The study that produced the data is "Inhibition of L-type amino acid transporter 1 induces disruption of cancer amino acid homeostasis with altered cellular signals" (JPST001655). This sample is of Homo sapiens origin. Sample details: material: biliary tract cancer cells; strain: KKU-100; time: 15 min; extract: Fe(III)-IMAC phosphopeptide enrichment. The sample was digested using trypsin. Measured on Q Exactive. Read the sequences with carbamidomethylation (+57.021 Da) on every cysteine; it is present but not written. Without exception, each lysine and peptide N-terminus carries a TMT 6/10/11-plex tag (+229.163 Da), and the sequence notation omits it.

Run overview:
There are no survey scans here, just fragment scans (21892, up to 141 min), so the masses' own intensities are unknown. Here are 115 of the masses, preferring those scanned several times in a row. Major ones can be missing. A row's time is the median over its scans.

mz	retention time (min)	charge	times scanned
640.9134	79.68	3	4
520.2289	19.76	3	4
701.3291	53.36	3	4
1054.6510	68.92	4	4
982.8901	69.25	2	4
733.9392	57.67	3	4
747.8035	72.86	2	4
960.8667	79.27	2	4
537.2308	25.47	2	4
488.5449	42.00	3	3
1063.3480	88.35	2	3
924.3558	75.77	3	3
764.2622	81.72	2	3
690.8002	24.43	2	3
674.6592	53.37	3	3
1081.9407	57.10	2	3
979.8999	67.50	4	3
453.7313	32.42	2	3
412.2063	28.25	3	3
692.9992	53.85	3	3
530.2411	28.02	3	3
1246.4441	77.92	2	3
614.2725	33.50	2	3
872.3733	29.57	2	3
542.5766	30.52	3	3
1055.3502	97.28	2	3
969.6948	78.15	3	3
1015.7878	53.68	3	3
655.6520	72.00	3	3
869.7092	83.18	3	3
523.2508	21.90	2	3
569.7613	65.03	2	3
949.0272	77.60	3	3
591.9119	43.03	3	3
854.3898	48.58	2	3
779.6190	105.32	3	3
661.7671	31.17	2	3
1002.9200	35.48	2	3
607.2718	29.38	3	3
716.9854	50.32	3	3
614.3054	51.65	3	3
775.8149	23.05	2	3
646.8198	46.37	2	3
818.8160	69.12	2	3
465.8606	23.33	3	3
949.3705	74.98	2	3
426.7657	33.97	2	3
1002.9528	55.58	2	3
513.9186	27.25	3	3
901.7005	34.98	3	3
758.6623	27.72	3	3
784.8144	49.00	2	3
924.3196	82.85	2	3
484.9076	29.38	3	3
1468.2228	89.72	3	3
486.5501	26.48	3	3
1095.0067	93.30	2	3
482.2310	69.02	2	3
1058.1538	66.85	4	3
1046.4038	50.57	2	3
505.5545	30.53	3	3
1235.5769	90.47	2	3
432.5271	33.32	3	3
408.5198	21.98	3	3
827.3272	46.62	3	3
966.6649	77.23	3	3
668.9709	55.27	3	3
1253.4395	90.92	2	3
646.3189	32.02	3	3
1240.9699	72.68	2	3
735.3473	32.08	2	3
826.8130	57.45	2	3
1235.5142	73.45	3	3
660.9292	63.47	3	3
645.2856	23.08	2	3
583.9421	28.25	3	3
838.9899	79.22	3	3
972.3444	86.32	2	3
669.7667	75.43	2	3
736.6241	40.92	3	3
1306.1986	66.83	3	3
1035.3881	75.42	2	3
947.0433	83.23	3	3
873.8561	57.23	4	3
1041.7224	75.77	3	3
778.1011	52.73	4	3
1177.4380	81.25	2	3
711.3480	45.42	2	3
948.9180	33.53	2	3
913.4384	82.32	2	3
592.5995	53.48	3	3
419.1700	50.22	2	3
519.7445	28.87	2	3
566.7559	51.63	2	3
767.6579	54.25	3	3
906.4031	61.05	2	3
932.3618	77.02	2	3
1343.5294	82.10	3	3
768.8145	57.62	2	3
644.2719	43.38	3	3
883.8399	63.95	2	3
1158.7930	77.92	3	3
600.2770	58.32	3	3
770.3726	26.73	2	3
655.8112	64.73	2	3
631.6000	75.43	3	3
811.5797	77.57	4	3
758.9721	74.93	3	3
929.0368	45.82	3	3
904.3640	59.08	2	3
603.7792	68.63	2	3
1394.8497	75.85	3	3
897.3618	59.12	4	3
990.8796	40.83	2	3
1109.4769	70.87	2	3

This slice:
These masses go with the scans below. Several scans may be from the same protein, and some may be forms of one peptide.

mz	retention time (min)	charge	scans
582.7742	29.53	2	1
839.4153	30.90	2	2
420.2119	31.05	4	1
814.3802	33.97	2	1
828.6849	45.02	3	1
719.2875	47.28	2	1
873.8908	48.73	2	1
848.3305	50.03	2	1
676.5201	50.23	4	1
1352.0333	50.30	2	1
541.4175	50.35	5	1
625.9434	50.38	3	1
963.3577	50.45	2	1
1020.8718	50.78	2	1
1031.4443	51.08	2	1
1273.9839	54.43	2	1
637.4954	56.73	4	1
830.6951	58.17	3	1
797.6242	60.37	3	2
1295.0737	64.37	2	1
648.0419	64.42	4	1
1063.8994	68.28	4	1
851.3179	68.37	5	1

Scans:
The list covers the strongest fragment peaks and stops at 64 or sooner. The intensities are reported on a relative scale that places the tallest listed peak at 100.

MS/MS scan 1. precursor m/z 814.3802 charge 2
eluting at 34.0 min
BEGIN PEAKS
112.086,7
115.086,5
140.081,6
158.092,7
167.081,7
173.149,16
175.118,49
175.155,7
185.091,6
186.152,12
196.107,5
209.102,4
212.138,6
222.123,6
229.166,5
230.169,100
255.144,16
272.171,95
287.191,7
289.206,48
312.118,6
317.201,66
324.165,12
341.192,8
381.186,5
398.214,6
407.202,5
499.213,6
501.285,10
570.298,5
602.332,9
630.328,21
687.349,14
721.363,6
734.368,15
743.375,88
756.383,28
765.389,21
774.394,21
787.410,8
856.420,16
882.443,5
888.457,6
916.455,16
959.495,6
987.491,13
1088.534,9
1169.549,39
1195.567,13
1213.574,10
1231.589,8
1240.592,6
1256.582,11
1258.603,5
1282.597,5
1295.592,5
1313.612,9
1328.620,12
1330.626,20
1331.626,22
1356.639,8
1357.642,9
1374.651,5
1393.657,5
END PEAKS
Fragment ions:
112.086 imm. R-17
158.092 y1-17
175.118 y1
230.169 tag ion
255.144 y2-17
272.171 y2
289.206 a1
317.201 b1
341.192 y3-98
499.213 int(PSEGQ)
501.285 b3
602.332 a4
630.328 b4
687.349 b5
765.389 prec-98^2
888.457 a7
916.455 b7
959.495 a8
987.491 b8
1088.534 b9
1213.574 y12-98
1258.603 b11-98
Best match: SPSEGQTATTS[Phospho]PR (0.98)
From: Adenomatous polyposis coli protein (APC, P25054)

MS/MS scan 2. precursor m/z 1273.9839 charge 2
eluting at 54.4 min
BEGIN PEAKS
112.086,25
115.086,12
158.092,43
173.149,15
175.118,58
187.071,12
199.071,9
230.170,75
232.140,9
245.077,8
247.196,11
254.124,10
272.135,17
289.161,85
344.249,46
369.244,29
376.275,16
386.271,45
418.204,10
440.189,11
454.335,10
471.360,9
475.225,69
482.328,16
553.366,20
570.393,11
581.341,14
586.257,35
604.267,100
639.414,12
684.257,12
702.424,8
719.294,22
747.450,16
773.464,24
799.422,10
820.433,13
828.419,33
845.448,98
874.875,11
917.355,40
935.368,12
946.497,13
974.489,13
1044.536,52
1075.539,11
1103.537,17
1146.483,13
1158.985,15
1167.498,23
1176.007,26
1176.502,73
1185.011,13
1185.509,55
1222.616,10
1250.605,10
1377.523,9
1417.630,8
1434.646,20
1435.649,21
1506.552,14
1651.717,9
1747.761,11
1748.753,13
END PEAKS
Fragment ions:
112.086 imm. R-17
158.092 y1-17
175.118 y1
187.071 int(EG)
230.170 tag ion
232.140 y2
245.077 int(DE)
272.135 y3-17
289.161 y3
386.271 b1
418.204 y4
471.360 a2
475.225 y5
482.328 b2-17
553.366 b3-17
570.393 b3
586.257 y6-18
604.267 y6
719.294 y7
828.419 b5-17
845.448 b5
917.355 y9-98
946.497 a6
974.489 b6
1075.539 a7
1103.537 b7
1250.605 b8
1434.646 b10-98
1435.649 b10-98 iso1
Best match: RIACDEEFS[Phospho]DS[Phospho]EDEGEGGR (0.99)
From: Histone deacetylase 2 (HDAC2, Q92769)

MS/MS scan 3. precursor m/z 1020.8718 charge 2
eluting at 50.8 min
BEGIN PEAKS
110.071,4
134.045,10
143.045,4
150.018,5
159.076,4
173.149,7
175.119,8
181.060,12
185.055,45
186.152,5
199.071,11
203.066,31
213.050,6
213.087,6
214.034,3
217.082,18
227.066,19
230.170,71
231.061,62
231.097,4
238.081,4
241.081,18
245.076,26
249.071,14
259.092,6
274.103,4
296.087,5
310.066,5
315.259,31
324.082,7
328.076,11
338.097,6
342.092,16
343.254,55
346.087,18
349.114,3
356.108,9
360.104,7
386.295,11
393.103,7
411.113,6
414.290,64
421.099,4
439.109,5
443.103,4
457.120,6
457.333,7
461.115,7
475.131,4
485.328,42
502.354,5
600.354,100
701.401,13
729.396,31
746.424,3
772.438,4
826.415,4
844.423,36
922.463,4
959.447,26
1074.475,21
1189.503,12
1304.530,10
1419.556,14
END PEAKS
Fragment ions:
134.045 y1
217.082 int(DE-28)
227.066 int(DE-18)
230.170 tag ion
231.061 y2-18
231.097 int(EE-28)
241.081 int(EE-18)
245.076 int(DE)
249.071 y2
259.092 int(EE)
315.259 a1
342.092 int(DED-18)
343.254 b1
346.087 y3-18
360.104 int(DED)
386.295 a2
414.290 b2
457.333 a3
461.115 int(DDDD)
475.131 y4-18
485.328 b3
600.354 b4
701.401 a5
729.396 b5
826.415 b6-18
844.423 b6
959.447 b7
1074.475 b8
1189.503 b9
1304.530 b10
1419.556 b11
Best match: LAADEDDDDDDEEDDD (0.99)
From: Nucleophosmin (NPM1, P06748)

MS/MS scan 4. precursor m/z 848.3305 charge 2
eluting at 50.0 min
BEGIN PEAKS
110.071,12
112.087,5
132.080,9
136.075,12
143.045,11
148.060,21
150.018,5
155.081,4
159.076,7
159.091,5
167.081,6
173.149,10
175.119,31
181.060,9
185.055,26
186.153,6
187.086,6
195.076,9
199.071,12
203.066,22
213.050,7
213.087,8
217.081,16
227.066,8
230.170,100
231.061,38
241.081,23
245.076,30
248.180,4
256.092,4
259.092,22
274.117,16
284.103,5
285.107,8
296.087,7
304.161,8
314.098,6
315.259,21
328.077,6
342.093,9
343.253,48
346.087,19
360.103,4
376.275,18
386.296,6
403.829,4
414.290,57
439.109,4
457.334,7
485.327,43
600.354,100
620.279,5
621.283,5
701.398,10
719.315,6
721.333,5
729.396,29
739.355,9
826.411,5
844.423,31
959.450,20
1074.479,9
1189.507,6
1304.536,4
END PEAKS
Compared with scan 3, this peptide measures about 345.08 Da lighter. Shared peaks include scan 3's b3, b4, b5, b6, b7, b8, b9 and b10.
Fragment ions:
148.060 y1
203.066 int(DD-28)
217.081 int(DE-28)
227.066 int(DE-18)
230.170 tag ion
231.061 int(DD)
245.076 int(DE)
259.092 y2-18
315.259 a1
342.093 int(DED-18)
343.253 b1
346.087 int(DDD)
360.103 int(DED)
386.296 a2
414.290 b2
457.334 a3
485.327 b3
600.354 b4
701.398 a5
729.396 b5
826.411 b6-18
844.423 b6
959.450 b7
1074.479 b8
1189.507 b9
1304.536 b10
Best match: LAADEDDDDDDEE (0.99)
From: Nucleophosmin (NPM1, P06748)

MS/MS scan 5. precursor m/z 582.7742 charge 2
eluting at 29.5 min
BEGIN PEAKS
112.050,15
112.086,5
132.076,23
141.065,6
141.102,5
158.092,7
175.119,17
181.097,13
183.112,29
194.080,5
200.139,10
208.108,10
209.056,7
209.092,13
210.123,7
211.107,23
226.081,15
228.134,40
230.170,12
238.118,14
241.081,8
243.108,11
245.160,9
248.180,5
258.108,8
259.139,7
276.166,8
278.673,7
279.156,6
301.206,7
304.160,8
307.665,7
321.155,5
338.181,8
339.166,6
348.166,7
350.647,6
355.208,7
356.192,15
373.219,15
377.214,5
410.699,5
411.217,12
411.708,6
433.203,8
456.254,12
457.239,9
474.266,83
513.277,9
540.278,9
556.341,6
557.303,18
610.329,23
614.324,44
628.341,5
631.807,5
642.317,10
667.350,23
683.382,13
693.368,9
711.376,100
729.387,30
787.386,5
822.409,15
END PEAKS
Fragment ions:
112.086 imm. R-17
158.092 y1-17
175.119 y1
230.170 tag ion
304.160 y2
433.203 y3
Best match: M[Oxidation]EPEEER (0.50)

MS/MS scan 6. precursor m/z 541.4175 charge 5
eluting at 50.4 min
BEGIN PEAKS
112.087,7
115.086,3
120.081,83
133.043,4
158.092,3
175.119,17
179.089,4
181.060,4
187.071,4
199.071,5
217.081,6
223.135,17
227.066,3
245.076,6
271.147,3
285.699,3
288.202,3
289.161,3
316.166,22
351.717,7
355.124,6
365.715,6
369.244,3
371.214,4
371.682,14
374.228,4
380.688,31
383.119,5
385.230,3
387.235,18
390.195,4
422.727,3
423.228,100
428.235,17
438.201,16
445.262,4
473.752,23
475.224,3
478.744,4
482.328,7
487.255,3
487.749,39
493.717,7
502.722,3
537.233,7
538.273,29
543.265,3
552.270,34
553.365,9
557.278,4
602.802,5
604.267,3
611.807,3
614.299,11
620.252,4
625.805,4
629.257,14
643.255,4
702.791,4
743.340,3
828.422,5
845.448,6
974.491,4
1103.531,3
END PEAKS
Compared with scan 2, this peptide measures about 156.10 Da heavier. The peaks in common include scan 2's b5, b6, b7 and y1. Shifted by that mass: scan 2's y3 to 445.262 (y4 here).
Fragment ions:
112.087 imm. R-17
120.081 imm. F
133.043 imm. C(cam)
158.092 y1-17
175.119 y1
187.071 int(EG)
217.081 int(DE-28)
223.135 y4^2
227.066 int(DE-18)
245.076 int(DE)
285.699 b3^2
316.166 y6^2
365.715 b4^2
371.214 y3-17
371.682 y7-18^2
380.688 y7^2
423.228 b5^2
428.235 y4-17
438.201 y8^2
445.262 y4
478.744 b6-18^2
482.328 b2-17
487.749 b6^2
493.717 y9-18^2
502.722 y9^2
537.233 y10-98^2
543.265 b7-18^2
552.270 b7^2
553.365 b3-17
557.278 y5-17
614.299 y6-17
625.805 b8^2
743.340 y7-17
828.422 b5-17
845.448 b5
974.491 b6
1103.531 b7
Best match: RIACDEEFS[Phospho]DS[Phospho]EDEGEGGRR (0.99)
From: Histone deacetylase 2 (HDAC2, Q92769)

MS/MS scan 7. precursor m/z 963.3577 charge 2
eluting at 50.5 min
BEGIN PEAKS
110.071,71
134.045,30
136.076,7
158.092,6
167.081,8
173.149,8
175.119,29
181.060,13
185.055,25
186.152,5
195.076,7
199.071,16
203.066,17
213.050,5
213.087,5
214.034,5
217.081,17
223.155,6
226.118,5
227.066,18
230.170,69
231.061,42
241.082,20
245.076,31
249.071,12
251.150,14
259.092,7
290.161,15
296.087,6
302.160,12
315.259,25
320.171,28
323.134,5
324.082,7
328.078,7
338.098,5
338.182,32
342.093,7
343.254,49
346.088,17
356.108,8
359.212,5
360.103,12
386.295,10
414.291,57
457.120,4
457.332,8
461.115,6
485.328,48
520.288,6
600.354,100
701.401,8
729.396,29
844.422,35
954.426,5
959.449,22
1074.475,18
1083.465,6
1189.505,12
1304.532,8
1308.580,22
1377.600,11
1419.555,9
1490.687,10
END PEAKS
Compared with scan 3, the neutral mass is about 115.03 Da lighter. Shared peaks include that scan's b6, b7, b8, b9, b10, b11, y1 and y2.
Fragment ions:
134.045 y1
217.081 int(DE-28)
227.066 int(DE-18)
230.170 tag ion
231.061 y2-18
241.082 int(EE-18)
245.076 int(DE)
249.071 y2
259.092 int(EE)
315.259 a1
343.254 b1
346.088 int(DDD)
360.103 y3-18
386.295 a2
414.291 b2
457.332 a3
461.115 int(DDDD)
485.328 b3
600.354 b4
701.401 a5
729.396 b5
844.422 b6
959.449 b7
1074.475 b8
1189.505 b9
1304.532 b10
1419.555 b11
Best match: LAADEDDDDDDEEDD (0.99)
From: Nucleophosmin (NPM1, P06748)

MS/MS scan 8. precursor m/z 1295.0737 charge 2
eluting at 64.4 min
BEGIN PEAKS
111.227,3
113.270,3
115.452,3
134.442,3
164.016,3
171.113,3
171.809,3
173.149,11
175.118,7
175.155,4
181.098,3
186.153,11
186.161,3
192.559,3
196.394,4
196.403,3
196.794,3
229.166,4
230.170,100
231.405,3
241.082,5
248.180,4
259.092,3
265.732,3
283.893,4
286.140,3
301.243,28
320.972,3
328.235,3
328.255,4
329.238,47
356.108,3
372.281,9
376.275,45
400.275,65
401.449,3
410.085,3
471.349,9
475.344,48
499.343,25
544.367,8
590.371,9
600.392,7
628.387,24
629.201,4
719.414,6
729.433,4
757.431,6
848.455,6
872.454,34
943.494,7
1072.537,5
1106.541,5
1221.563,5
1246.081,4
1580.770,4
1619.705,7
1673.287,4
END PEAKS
Fragment ions:
171.113 int(AV)
230.170 tag ion
241.082 int(EE-18)
259.092 int(EE)
301.243 a1
329.238 b1
372.281 a2
376.275 y1
400.275 b2
471.349 a3
475.344 y2
499.343 b3
590.371 y3
600.392 a4
628.387 b4
719.414 y4
729.433 a5
757.431 b5
848.455 y5
872.454 b6
943.494 b7
1072.537 b8
1106.541 y7
1221.563 y8
1246.081 prec-98^2
1619.705 y12-98
Best match: VAVEEDAES[Phospho]EDEEEEDVK (0.99)
From: Nucleophosmin (NPM1, P06748)

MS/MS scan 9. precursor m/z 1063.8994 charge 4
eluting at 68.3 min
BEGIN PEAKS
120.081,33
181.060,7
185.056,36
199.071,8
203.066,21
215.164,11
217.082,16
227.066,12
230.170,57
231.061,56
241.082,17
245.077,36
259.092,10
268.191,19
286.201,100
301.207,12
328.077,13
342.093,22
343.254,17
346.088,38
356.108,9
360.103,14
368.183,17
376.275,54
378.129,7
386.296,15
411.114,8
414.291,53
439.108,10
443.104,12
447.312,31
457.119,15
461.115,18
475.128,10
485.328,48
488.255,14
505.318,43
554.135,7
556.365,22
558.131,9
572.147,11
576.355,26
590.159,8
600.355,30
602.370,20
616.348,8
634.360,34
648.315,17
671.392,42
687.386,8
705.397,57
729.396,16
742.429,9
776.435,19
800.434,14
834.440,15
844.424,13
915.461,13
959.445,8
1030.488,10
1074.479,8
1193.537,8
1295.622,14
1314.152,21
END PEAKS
Against scan 3, the neutral mass is about 2211.84 Da heavier. The peaks in common include that scan's b1, b2, b3, b4, b5, b6, b7 and b8.
Fragment ions:
120.081 imm. F
230.170 tag ion
342.093 int(DED-18)
343.254 b1
346.088 int(DDD)
360.103 int(DED)
378.129 int(DDF)
386.296 a2
414.291 b2
447.312 y2
461.115 int(DDDD)
475.128 int(DEDD)
485.328 b3
576.355 y3
600.355 b4
616.348 int(EEK)
687.386 y4-18
705.397 y4
729.396 b5
776.435 y5
844.424 b6
959.445 b7
1074.479 b8
Best match: LAADEDDDDDDEEDDDEDDDDDDFDDEEAEEKA (0.90)
From: Nucleophosmin (NPM1, P06748)

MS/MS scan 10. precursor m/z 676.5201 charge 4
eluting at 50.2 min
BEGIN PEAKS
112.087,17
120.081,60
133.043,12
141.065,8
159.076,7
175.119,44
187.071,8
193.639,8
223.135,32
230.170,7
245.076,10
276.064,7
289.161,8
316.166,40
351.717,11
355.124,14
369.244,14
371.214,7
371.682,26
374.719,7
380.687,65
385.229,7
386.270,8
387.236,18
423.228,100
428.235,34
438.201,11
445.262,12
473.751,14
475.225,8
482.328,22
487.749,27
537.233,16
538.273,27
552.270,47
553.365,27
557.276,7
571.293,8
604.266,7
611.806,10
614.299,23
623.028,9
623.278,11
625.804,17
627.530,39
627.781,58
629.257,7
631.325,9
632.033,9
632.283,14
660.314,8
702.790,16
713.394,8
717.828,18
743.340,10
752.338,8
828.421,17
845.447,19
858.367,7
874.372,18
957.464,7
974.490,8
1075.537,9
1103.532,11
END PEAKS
The same neutral mass as scan 6, in a different charge state and at about the same time. Recurring here: scan 6's b7^2, b8^2, y1, y4, y4^2, y6^2, y7^2 and y8^2.
Fragment ions:
112.087 imm. R-17
120.081 imm. F
133.043 imm. C(cam)
159.076 int(EG-28)
175.119 y1
187.071 int(EG)
193.639 b1^2
223.135 y4^2
230.170 tag ion
245.076 int(DE)
276.064 int(CD)
316.166 y6^2
371.214 y3-17
371.682 y7-18^2
380.687 y7^2
386.270 b1
423.228 b5^2
428.235 y4-17
438.201 y8^2
445.262 y4
482.328 b2-17
487.749 b6^2
537.233 y10-98^2
552.270 b7^2
553.365 b3-17
557.276 y5-17
614.299 y6-17
625.804 b8^2
631.325 y6
660.314 b9-98^2
713.394 b4-17
717.828 b10-98^2
743.340 y7-17
828.421 b5-17
845.447 b5
858.367 y8-17
957.464 b6-17
974.490 b6
1075.537 a7
1103.532 b7
Best match: RIACDEEFS[Phospho]DS[Phospho]EDEGEGGRR (0.99)
From: Histone deacetylase 2 (HDAC2, Q92769)

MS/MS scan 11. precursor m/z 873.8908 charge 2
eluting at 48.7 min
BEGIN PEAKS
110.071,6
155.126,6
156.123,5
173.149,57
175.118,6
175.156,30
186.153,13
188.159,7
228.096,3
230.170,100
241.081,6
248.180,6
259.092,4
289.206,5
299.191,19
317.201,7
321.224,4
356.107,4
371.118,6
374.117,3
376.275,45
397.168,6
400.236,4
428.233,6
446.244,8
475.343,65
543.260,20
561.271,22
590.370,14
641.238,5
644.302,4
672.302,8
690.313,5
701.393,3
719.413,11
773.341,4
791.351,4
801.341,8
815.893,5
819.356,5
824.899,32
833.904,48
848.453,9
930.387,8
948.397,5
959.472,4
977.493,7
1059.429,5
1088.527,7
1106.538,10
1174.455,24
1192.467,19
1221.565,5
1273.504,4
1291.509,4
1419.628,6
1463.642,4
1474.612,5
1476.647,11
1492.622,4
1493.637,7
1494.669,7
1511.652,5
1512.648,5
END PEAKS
Against scan 8, this peptide measures about 842.37 Da lighter. Recurring here: that scan's y1, y2, y3, y4, y5, y7 and y8.
Fragment ions:
230.170 tag ion
356.107 int(EDE-18)
374.117 int(EDE)
376.275 y1
397.168 b1
428.233 b2-98
475.343 y2
543.260 b3-98
590.370 y3
641.238 b3
672.302 b4-98
719.413 y4
801.341 b5-98
824.899 prec-98^2
848.453 y5
930.387 b6-98
977.493 y6
1059.429 b7-98
1088.527 y7-18
1106.538 y7
1174.455 b8-98
1221.565 y8
Best match: S[Phospho]EDEEEEDVK (0.99)
From: Nucleophosmin (NPM1, P06748)

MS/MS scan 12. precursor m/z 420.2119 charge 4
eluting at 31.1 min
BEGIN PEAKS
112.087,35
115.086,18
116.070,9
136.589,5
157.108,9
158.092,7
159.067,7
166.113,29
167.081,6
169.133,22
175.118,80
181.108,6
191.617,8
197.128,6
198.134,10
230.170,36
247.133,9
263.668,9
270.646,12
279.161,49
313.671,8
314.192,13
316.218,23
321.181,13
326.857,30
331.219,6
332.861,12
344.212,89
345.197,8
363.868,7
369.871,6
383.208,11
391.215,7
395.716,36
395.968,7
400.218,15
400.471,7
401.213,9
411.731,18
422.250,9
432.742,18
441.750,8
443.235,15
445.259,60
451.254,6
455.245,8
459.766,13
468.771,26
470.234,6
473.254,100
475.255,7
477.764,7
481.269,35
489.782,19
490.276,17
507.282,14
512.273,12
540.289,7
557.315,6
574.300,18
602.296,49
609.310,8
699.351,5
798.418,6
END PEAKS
Fragment ions:
112.087 imm. R-17
157.108 y1-18
158.092 y1-17
166.113 y2^2
169.133 int(PV-28)
175.118 y1
197.128 int(PV)
230.170 tag ion
270.646 y4-17^2
279.161 y4^2
313.671 y5-98^2
314.192 y2-17
316.218 a1
331.219 y2
344.212 b1
395.716 prec-98^4
395.968 prec-98^4 iso1
443.235 y3-17
445.259 a2
455.245 b2-18
473.254 b2
477.764 b6^2
489.782 y8-98^2
512.273 b7-98^2
540.289 y4-17
557.315 y4
574.300 a3
602.296 b3
699.351 b4
798.418 b5
Best match: NEEPVRS[Phospho]PERR (0.99)
From: SWI/SNF complex subunit SMARCC1 (SMARCC1, Q92922)

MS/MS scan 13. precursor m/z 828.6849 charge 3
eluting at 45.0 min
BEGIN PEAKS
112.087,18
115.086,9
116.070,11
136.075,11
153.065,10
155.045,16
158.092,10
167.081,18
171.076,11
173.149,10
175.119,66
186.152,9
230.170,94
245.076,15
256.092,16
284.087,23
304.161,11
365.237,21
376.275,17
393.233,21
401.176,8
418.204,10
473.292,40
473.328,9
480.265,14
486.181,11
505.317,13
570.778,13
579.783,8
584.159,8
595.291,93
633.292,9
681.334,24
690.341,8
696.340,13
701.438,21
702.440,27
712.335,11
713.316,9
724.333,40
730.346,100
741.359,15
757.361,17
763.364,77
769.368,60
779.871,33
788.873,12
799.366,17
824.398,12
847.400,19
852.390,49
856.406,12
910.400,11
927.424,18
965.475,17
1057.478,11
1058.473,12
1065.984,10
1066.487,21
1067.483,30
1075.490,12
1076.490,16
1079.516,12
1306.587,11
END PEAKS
Fragment ions:
112.087 imm. R-17
136.075 imm. Y
158.092 y1-17
175.119 y1
230.170 tag ion
245.076 int(DE)
304.161 y2
365.237 a1
393.233 b1
401.176 y3-17
418.204 y3
480.265 b2
570.778 y10-98^2
595.291 b3
633.292 y5
681.334 b10-98^2
696.340 a4
712.335 y6-18
713.316 y6-17
724.333 b4
730.346 y6
799.366 y7-98
824.398 a5
852.390 b5
927.424 y8-98
965.475 b6
1079.516 b7
Best match: YSDEQLNS[Phospho]GRQS[Phospho]PSQNER (0.99)
From: Adenomatous polyposis coli protein (APC, P25054)

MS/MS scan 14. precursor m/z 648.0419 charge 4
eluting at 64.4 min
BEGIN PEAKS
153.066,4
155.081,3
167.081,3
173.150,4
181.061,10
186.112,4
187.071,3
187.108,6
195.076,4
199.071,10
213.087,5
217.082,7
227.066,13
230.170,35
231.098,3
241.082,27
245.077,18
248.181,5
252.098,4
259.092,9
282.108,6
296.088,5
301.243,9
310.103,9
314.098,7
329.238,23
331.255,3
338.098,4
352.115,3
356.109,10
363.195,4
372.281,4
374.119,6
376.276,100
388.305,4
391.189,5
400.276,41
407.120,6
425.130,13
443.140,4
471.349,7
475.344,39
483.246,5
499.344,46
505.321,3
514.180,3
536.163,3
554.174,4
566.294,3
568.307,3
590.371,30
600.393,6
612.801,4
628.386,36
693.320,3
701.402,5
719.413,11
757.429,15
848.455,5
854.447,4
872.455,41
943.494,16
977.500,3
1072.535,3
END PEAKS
Same neutral mass as scan 8, in a different charge state and at about the same time. The peaks in common include that scan's b6, b7, b8, y1, y2, y3, y4 and y5.
Fragment ions:
187.071 int(DA)
217.082 int(ED-28)
227.066 int(ED-18)
230.170 tag ion
231.098 int(EE-28)
241.082 int(EE-18)
245.077 int(ED)
259.092 int(EE)
301.243 a1
329.238 b1
356.109 int(EED-18)
372.281 a2
374.119 int(EED)
376.276 y1
400.276 b2
471.349 a3
475.344 y2
499.344 b3
590.371 y3
600.393 a4
628.386 b4
701.402 y4-18
719.413 y4
757.429 b5
848.455 y5
854.447 b6-18
872.455 b6
943.494 b7
977.500 y6
1072.535 b8
Best match: VAVEEDAES[Phospho]EDEEEEDVK (0.99)
From: Nucleophosmin (NPM1, P06748)

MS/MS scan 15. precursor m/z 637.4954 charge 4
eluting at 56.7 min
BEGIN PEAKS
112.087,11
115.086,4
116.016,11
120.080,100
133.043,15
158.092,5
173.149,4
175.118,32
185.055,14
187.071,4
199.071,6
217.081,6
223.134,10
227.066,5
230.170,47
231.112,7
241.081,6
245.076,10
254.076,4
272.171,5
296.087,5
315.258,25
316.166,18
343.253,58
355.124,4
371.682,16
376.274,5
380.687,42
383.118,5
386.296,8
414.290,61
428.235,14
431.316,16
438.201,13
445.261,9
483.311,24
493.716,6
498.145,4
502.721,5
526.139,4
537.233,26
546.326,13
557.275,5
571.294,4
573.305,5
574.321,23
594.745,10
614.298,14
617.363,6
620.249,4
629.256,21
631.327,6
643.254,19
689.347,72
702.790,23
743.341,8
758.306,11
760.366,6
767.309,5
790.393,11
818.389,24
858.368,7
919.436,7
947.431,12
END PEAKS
Relative to scan 6, the neutral mass is about 156.10 Da lighter. Recurring here: that scan's y1, y4, y4^2, y6^2, y7^2, y8^2 and y9^2. Moved by the same mass: that scan's b5 to 689.347 (b4 here), b6 to 818.389 (b5 here), b7 to 947.431 (b6 here).
Fragment ions:
112.087 imm. R-17
120.080 imm. F
133.043 imm. C(cam)
158.092 y1-17
175.118 y1
187.071 int(EG)
217.081 int(DE-28)
223.134 y4^2
227.066 int(DE-18)
230.170 tag ion
245.076 int(DE)
315.258 a1
316.166 y6^2
343.253 b1
371.682 y7-18^2
380.687 y7^2
386.296 a2
414.290 b2
428.235 y4-17
438.201 y8^2
445.261 y4
493.716 y9-18^2
502.721 y9^2
537.233 y10-98^2
546.326 a3
557.275 y5-17
574.321 b3
594.745 y11-98^2
614.298 y6-17
631.327 y6
689.347 b4
743.341 y7-17
760.366 y7
790.393 a5
818.389 b5
858.368 y8-17
919.436 a6
947.431 b6
Best match: IACDEEFS[Phospho]DS[Phospho]EDEGEGGRR (0.99)
From: Histone deacetylase 2 (HDAC2, Q92769)

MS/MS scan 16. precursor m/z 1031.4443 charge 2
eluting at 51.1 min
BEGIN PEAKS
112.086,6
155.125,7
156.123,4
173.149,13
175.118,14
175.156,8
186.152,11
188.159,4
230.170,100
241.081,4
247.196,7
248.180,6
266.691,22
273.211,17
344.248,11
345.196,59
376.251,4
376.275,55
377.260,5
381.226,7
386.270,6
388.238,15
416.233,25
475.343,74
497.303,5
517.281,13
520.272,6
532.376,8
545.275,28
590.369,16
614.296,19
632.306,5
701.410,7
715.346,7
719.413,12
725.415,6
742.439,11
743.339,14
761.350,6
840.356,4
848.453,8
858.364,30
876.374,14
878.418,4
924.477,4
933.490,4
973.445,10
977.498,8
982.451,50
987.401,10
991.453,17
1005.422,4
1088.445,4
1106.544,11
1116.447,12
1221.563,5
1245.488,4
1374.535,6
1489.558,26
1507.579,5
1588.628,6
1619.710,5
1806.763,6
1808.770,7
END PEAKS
Compared with scan 11, this peptide measures about 315.11 Da heavier. The peaks in common include that scan's y1, y2, y3, y4, y5, y6, y7 and y8.
Fragment ions:
230.170 tag ion
345.196 b1
376.275 y1
388.238 a2
416.233 b2
475.343 y2
517.281 a3
545.275 b3
590.369 y3
614.296 b4-98
719.413 y4
743.339 b5-98
848.453 y5
858.364 b6-98
977.498 y6
982.451 prec-98^2
987.401 b7-98
1106.544 y7
1116.447 b8-98
1221.563 y8
1245.488 b9-98
1374.535 b10-98
1489.558 b11-98
1588.628 b12-98
1619.710 y12-98
Best match: DAES[Phospho]EDEEEEDVK (0.99)
From: Nucleophosmin (NPM1, P06748)

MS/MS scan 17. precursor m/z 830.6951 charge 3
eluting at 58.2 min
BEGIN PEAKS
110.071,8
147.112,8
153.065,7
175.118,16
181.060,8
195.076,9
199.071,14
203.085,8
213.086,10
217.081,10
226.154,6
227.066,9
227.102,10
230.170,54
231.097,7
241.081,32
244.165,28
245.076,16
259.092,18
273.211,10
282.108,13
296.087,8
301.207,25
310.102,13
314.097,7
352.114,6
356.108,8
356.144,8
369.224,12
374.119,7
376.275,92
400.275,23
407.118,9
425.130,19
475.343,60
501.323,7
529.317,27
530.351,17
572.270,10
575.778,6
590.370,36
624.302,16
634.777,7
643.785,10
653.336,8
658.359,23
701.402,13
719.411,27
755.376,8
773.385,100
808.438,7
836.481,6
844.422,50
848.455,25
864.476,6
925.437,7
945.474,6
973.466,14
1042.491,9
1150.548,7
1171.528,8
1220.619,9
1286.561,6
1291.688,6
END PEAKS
Against scan 8, the neutral mass is about 99.07 Da lighter. The peaks in common include that scan's y1, y2, y3, y4 and y5. Shifted by that mass: scan 8's b2 to 301.207 (b1 here), b3 to 400.275 (b2 here), b4 to 529.317 (b3 here), b5 to 658.359 (b4 here), b6 to 773.385 (b5 here).
Fragment ions:
217.081 int(ED-28)
227.066 int(ED-18)
230.170 tag ion
231.097 int(EE-28)
241.081 int(EE-18)
245.076 int(ED)
259.092 int(EE)
273.211 a1
301.207 b1
356.108 int(EED-18)
374.119 int(EED)
376.275 y1
400.275 b2
475.343 y2
501.323 a3
529.317 b3
590.370 y3
658.359 b4
701.402 y4-18
719.411 y4
755.376 b5-18
773.385 b5
844.422 b6
848.455 y5
945.474 a7
973.466 b7
1042.491 b8-98
1171.528 b9-98
1286.561 b10-98
Best match: AVEEDAES[Phospho]EDEEEEDVK (0.99)
From: Nucleophosmin (NPM1, P06748)

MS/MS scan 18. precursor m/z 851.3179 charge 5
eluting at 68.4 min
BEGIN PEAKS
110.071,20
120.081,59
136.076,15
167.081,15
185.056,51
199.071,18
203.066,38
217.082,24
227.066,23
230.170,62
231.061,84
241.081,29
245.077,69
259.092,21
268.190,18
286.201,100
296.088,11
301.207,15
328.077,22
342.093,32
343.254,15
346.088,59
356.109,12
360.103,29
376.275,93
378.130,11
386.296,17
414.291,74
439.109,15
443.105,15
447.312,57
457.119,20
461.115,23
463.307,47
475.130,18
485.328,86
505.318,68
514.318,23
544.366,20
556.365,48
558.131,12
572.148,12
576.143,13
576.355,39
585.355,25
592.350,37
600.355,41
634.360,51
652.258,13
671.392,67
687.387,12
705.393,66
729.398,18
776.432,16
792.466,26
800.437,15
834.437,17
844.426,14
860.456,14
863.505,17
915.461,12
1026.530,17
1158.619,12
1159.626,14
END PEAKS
The same neutral mass as scan 9, at another charge and at about the same time. The peaks in common include that scan's b3, b4, b5, b6, y2, y3, y4 and y5.
Fragment ions:
120.081 imm. F
230.170 tag ion
342.093 int(DED-18)
343.254 b1
346.088 int(DDD)
360.103 int(DED)
378.130 int(DDF)
386.296 a2
414.291 b2
447.312 y2
461.115 int(DDDD)
475.130 int(DEDD)
485.328 b3
576.355 y3
600.355 b4
687.387 y4-18
705.393 y4
729.398 b5
776.432 y5
844.426 b6
Best match: LAADEDDDDDDEEDDDEDDDDDDFDDEEAEEKA (0.90)
From: Nucleophosmin (NPM1, P06748)

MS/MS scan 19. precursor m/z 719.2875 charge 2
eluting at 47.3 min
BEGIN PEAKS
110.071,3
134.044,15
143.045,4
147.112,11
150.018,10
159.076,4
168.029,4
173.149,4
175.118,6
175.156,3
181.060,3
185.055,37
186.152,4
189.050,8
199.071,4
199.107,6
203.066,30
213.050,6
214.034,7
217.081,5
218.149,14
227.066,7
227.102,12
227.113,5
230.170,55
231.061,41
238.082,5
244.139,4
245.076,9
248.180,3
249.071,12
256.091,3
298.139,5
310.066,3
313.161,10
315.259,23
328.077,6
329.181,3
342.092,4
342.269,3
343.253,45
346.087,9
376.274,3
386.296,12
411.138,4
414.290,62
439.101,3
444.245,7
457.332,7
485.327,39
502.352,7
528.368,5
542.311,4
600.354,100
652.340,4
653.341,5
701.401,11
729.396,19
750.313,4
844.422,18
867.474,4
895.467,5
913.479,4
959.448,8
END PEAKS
Compared with scan 4, this peptide measures about 258.09 Da lighter. Recurring here: scan 4's b1, b2, b3, b4, b5, b6 and b7.
Fragment ions:
134.044 y1
217.081 int(DE-28)
227.066 int(DE-18)
230.170 tag ion
231.061 y2-18
245.076 int(DE)
249.071 y2
315.259 a1
343.253 b1
346.087 y3-18
386.296 a2
414.290 b2
457.332 a3
485.327 b3
600.354 b4
701.401 a5
729.396 b5
844.422 b6
959.448 b7
Best match: LAADEDDDDDD (0.99)
From: Nucleophosmin (NPM1, P06748)

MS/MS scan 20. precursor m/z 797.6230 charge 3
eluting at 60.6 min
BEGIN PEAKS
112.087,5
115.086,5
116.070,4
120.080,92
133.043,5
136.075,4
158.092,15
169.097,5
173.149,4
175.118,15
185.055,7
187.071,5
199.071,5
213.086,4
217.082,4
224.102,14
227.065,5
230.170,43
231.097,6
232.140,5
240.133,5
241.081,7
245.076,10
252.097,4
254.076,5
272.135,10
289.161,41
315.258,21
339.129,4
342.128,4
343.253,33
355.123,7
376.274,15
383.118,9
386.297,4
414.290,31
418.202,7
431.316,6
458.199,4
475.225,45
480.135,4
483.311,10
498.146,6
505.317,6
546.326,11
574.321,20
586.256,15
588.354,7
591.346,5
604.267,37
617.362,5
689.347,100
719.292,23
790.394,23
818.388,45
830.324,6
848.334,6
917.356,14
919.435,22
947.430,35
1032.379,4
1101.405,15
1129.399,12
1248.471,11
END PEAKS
Compared with scan 15, the neutral mass is about 156.11 Da lighter. The peaks in common include scan 15's b1, b2, b3, b4, b5, b6 and y1. Moved by the same mass: scan 15's y4 to 289.161 (y3 here), y6 to 475.225 (y5 here), y7 to 604.267 (y6 here).
Fragment ions:
112.087 imm. R-17
120.080 imm. F
133.043 imm. C(cam)
158.092 y1-17
175.118 y1
187.071 int(EG)
217.082 int(DE-28)
227.065 int(DE-18)
230.170 tag ion
232.140 y2
245.076 int(DE)
272.135 y3-17
289.161 y3
315.258 a1
343.253 b1
386.297 a2
414.290 b2
418.202 y4
458.199 y5-17
475.225 y5
546.326 a3
574.321 b3
586.256 y6-18
604.267 y6
689.347 b4
719.292 y7
790.394 a5
818.388 b5
830.324 y8-18
848.334 y8
917.356 y9-98
919.435 a6
947.430 b6
1032.379 y10-98
Best match: IACDEEFS[Phospho]DS[Phospho]EDEGEGGR (0.99)
From: Histone deacetylase 2 (HDAC2, Q92769)

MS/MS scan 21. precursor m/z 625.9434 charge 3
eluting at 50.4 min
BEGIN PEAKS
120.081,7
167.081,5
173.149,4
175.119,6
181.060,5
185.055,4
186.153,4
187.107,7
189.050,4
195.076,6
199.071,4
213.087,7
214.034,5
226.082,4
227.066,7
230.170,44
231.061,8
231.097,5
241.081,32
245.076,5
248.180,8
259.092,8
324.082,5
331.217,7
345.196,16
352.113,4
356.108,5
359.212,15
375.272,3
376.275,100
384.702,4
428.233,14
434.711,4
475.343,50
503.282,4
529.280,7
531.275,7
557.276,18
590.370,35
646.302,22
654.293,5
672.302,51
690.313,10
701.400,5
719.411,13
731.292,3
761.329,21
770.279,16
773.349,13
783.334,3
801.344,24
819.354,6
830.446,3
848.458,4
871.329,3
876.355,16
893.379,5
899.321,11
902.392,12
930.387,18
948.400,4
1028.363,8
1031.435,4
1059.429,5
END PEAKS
Compared with scan 11, this peptide measures about 129.04 Da heavier. Recurring here: scan 11's y1, y2, y3, y4 and y5. Shifted by that mass: that scan's b3 to 770.279 (b4 here).
Fragment ions:
227.066 int(ED-18)
230.170 tag ion
231.097 int(EE-28)
241.081 int(EE-18)
245.076 int(ED)
259.092 int(EE)
331.217 a1
359.212 b1
376.275 y1
428.233 b2-98
475.343 y2
557.276 b3-98
590.370 y3
672.302 b4-98
701.400 y4-18
719.411 y4
770.279 b4
801.344 b5-98
830.446 y5-18
848.458 y5
871.329 a5
899.321 b5
930.387 b6-98
1028.363 b6
1059.429 b7-98
Best match: ES[Phospho]EDEEEEDVK (0.99)
From: Nucleophosmin (NPM1, P06748)

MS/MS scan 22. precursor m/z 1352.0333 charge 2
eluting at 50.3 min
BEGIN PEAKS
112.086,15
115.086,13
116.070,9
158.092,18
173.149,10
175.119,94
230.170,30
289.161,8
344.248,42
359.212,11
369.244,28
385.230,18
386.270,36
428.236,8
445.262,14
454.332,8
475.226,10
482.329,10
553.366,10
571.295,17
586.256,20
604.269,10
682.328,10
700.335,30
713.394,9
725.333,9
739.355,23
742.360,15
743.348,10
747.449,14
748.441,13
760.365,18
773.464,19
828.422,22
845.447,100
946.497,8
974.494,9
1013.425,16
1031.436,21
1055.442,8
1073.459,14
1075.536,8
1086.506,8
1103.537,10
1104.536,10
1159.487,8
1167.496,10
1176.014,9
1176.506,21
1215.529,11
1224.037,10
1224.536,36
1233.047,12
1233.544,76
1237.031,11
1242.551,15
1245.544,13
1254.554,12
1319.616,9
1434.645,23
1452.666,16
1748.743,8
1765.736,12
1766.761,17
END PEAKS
The same neutral mass as scan 10, in a different charge state and at about the same time. Recurring here: scan 10's b1, b5, b6, b7, y1 and y4.
Fragment ions:
112.086 imm. R-17
158.092 y1-17
175.119 y1
230.170 tag ion
386.270 b1
428.236 y4-17
445.262 y4
482.329 b2-17
553.366 b3-17
713.394 b4-17
742.360 y7-18
743.348 y7-17
760.365 y7
828.422 b5-17
845.447 b5
946.497 a6
974.494 b6
1073.459 y10-98
1075.536 a7
1086.506 b7-17
1103.537 b7
1104.536 b7 iso1
1319.616 b9-98
1434.645 b10-98
Best match: RIACDEEFS[Phospho]DS[Phospho]EDEGEGGRR (0.90)
From: Histone deacetylase 2 (HDAC2, Q92769)

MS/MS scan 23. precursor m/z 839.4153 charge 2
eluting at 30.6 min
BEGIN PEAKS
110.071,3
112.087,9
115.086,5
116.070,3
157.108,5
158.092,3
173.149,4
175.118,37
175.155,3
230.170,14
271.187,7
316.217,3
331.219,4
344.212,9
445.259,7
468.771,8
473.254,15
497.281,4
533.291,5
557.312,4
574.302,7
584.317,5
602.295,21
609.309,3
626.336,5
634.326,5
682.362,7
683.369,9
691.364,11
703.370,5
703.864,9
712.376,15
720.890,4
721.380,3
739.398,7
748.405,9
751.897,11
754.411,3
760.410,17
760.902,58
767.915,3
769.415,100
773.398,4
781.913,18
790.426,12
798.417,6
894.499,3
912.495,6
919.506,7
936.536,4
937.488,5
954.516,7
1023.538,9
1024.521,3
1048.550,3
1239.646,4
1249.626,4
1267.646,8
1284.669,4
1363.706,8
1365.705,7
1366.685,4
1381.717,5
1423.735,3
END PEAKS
Same neutral mass as scan 12, at another charge and at about the same time. The peaks in common include that scan's b1, b2, b3, b5, y1, y2 and y4.
Fragment ions:
112.087 imm. R-17
157.108 y1-18
158.092 y1-17
175.118 y1
230.170 tag ion
316.217 a1
331.219 y2
344.212 b1
445.259 a2
473.254 b2
557.312 y4
574.302 a3
602.295 b3
626.336 y5-98
703.370 b10-98^2
790.426 prec-98^2
798.417 b5
937.488 b6-17
954.516 b6
1023.538 b7-98
1249.626 b9-98
Best match: NEEPVRS[Phospho]PERR (0.99)
From: SWI/SNF complex subunit SMARCC1 (SMARCC1, Q92922)

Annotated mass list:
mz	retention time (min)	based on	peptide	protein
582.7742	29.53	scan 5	M[Oxidation]EPEEER (only a guess)	-
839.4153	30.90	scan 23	NEEPVRS[Phospho]PERR	SMARCC1
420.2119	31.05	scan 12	NEEPVRS[Phospho]PERR	SMARCC1
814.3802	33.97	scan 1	SPSEGQTATTS[Phospho]PR	APC
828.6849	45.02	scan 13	YSDEQLNS[Phospho]GRQS[Phospho]PSQNER	APC
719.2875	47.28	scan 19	LAADEDDDDDD	NPM1
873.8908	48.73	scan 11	S[Phospho]EDEEEEDVK	NPM1
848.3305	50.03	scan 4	LAADEDDDDDDEE	NPM1
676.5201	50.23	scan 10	RIACDEEFS[Phospho]DS[Phospho]EDEGEGGRR	HDAC2
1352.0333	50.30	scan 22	RIACDEEFS[Phospho]DS[Phospho]EDEGEGGRR	HDAC2
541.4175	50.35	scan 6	RIACDEEFS[Phospho]DS[Phospho]EDEGEGGRR	HDAC2
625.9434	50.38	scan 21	ES[Phospho]EDEEEEDVK	NPM1
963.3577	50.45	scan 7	LAADEDDDDDDEEDD	NPM1
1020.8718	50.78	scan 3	LAADEDDDDDDEEDDD	NPM1
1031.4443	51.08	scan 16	DAES[Phospho]EDEEEEDVK	NPM1
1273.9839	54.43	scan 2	RIACDEEFS[Phospho]DS[Phospho]EDEGEGGR	HDAC2
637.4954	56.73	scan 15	IACDEEFS[Phospho]DS[Phospho]EDEGEGGRR	HDAC2
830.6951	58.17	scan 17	AVEEDAES[Phospho]EDEEEEDVK	NPM1
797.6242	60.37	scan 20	IACDEEFS[Phospho]DS[Phospho]EDEGEGGR	HDAC2
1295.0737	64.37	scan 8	VAVEEDAES[Phospho]EDEEEEDVK	NPM1
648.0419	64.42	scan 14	VAVEEDAES[Phospho]EDEEEEDVK	NPM1
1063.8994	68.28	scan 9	LAADEDDDDDDEEDDDEDDDDDDFDDEEAEEKA	NPM1
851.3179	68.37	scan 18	LAADEDDDDDDEEDDDEDDDDDDFDDEEAEEKA	NPM1

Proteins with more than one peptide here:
- Scans 1 and 13: 2 peptides of Adenomatous polyposis coli protein (APC, P25054). These scans cover residues 1031-1048 and 2260-2272 of its 2843 residues.
- Scans 2, 6, 10, 15, 20 and 22: 4 peptides of Histone deacetylase 2 (HDAC2, Q92769). These scans cover residues 414-433 of its 488 residues.
- Scans 3, 4, 7, 8, 9, 11, 14, 16, 17, 18, 19 and 21: 10 peptides of Nucleophosmin (NPM1, P06748). These scans cover residues 117-134 and 158-190 of its 294 residues.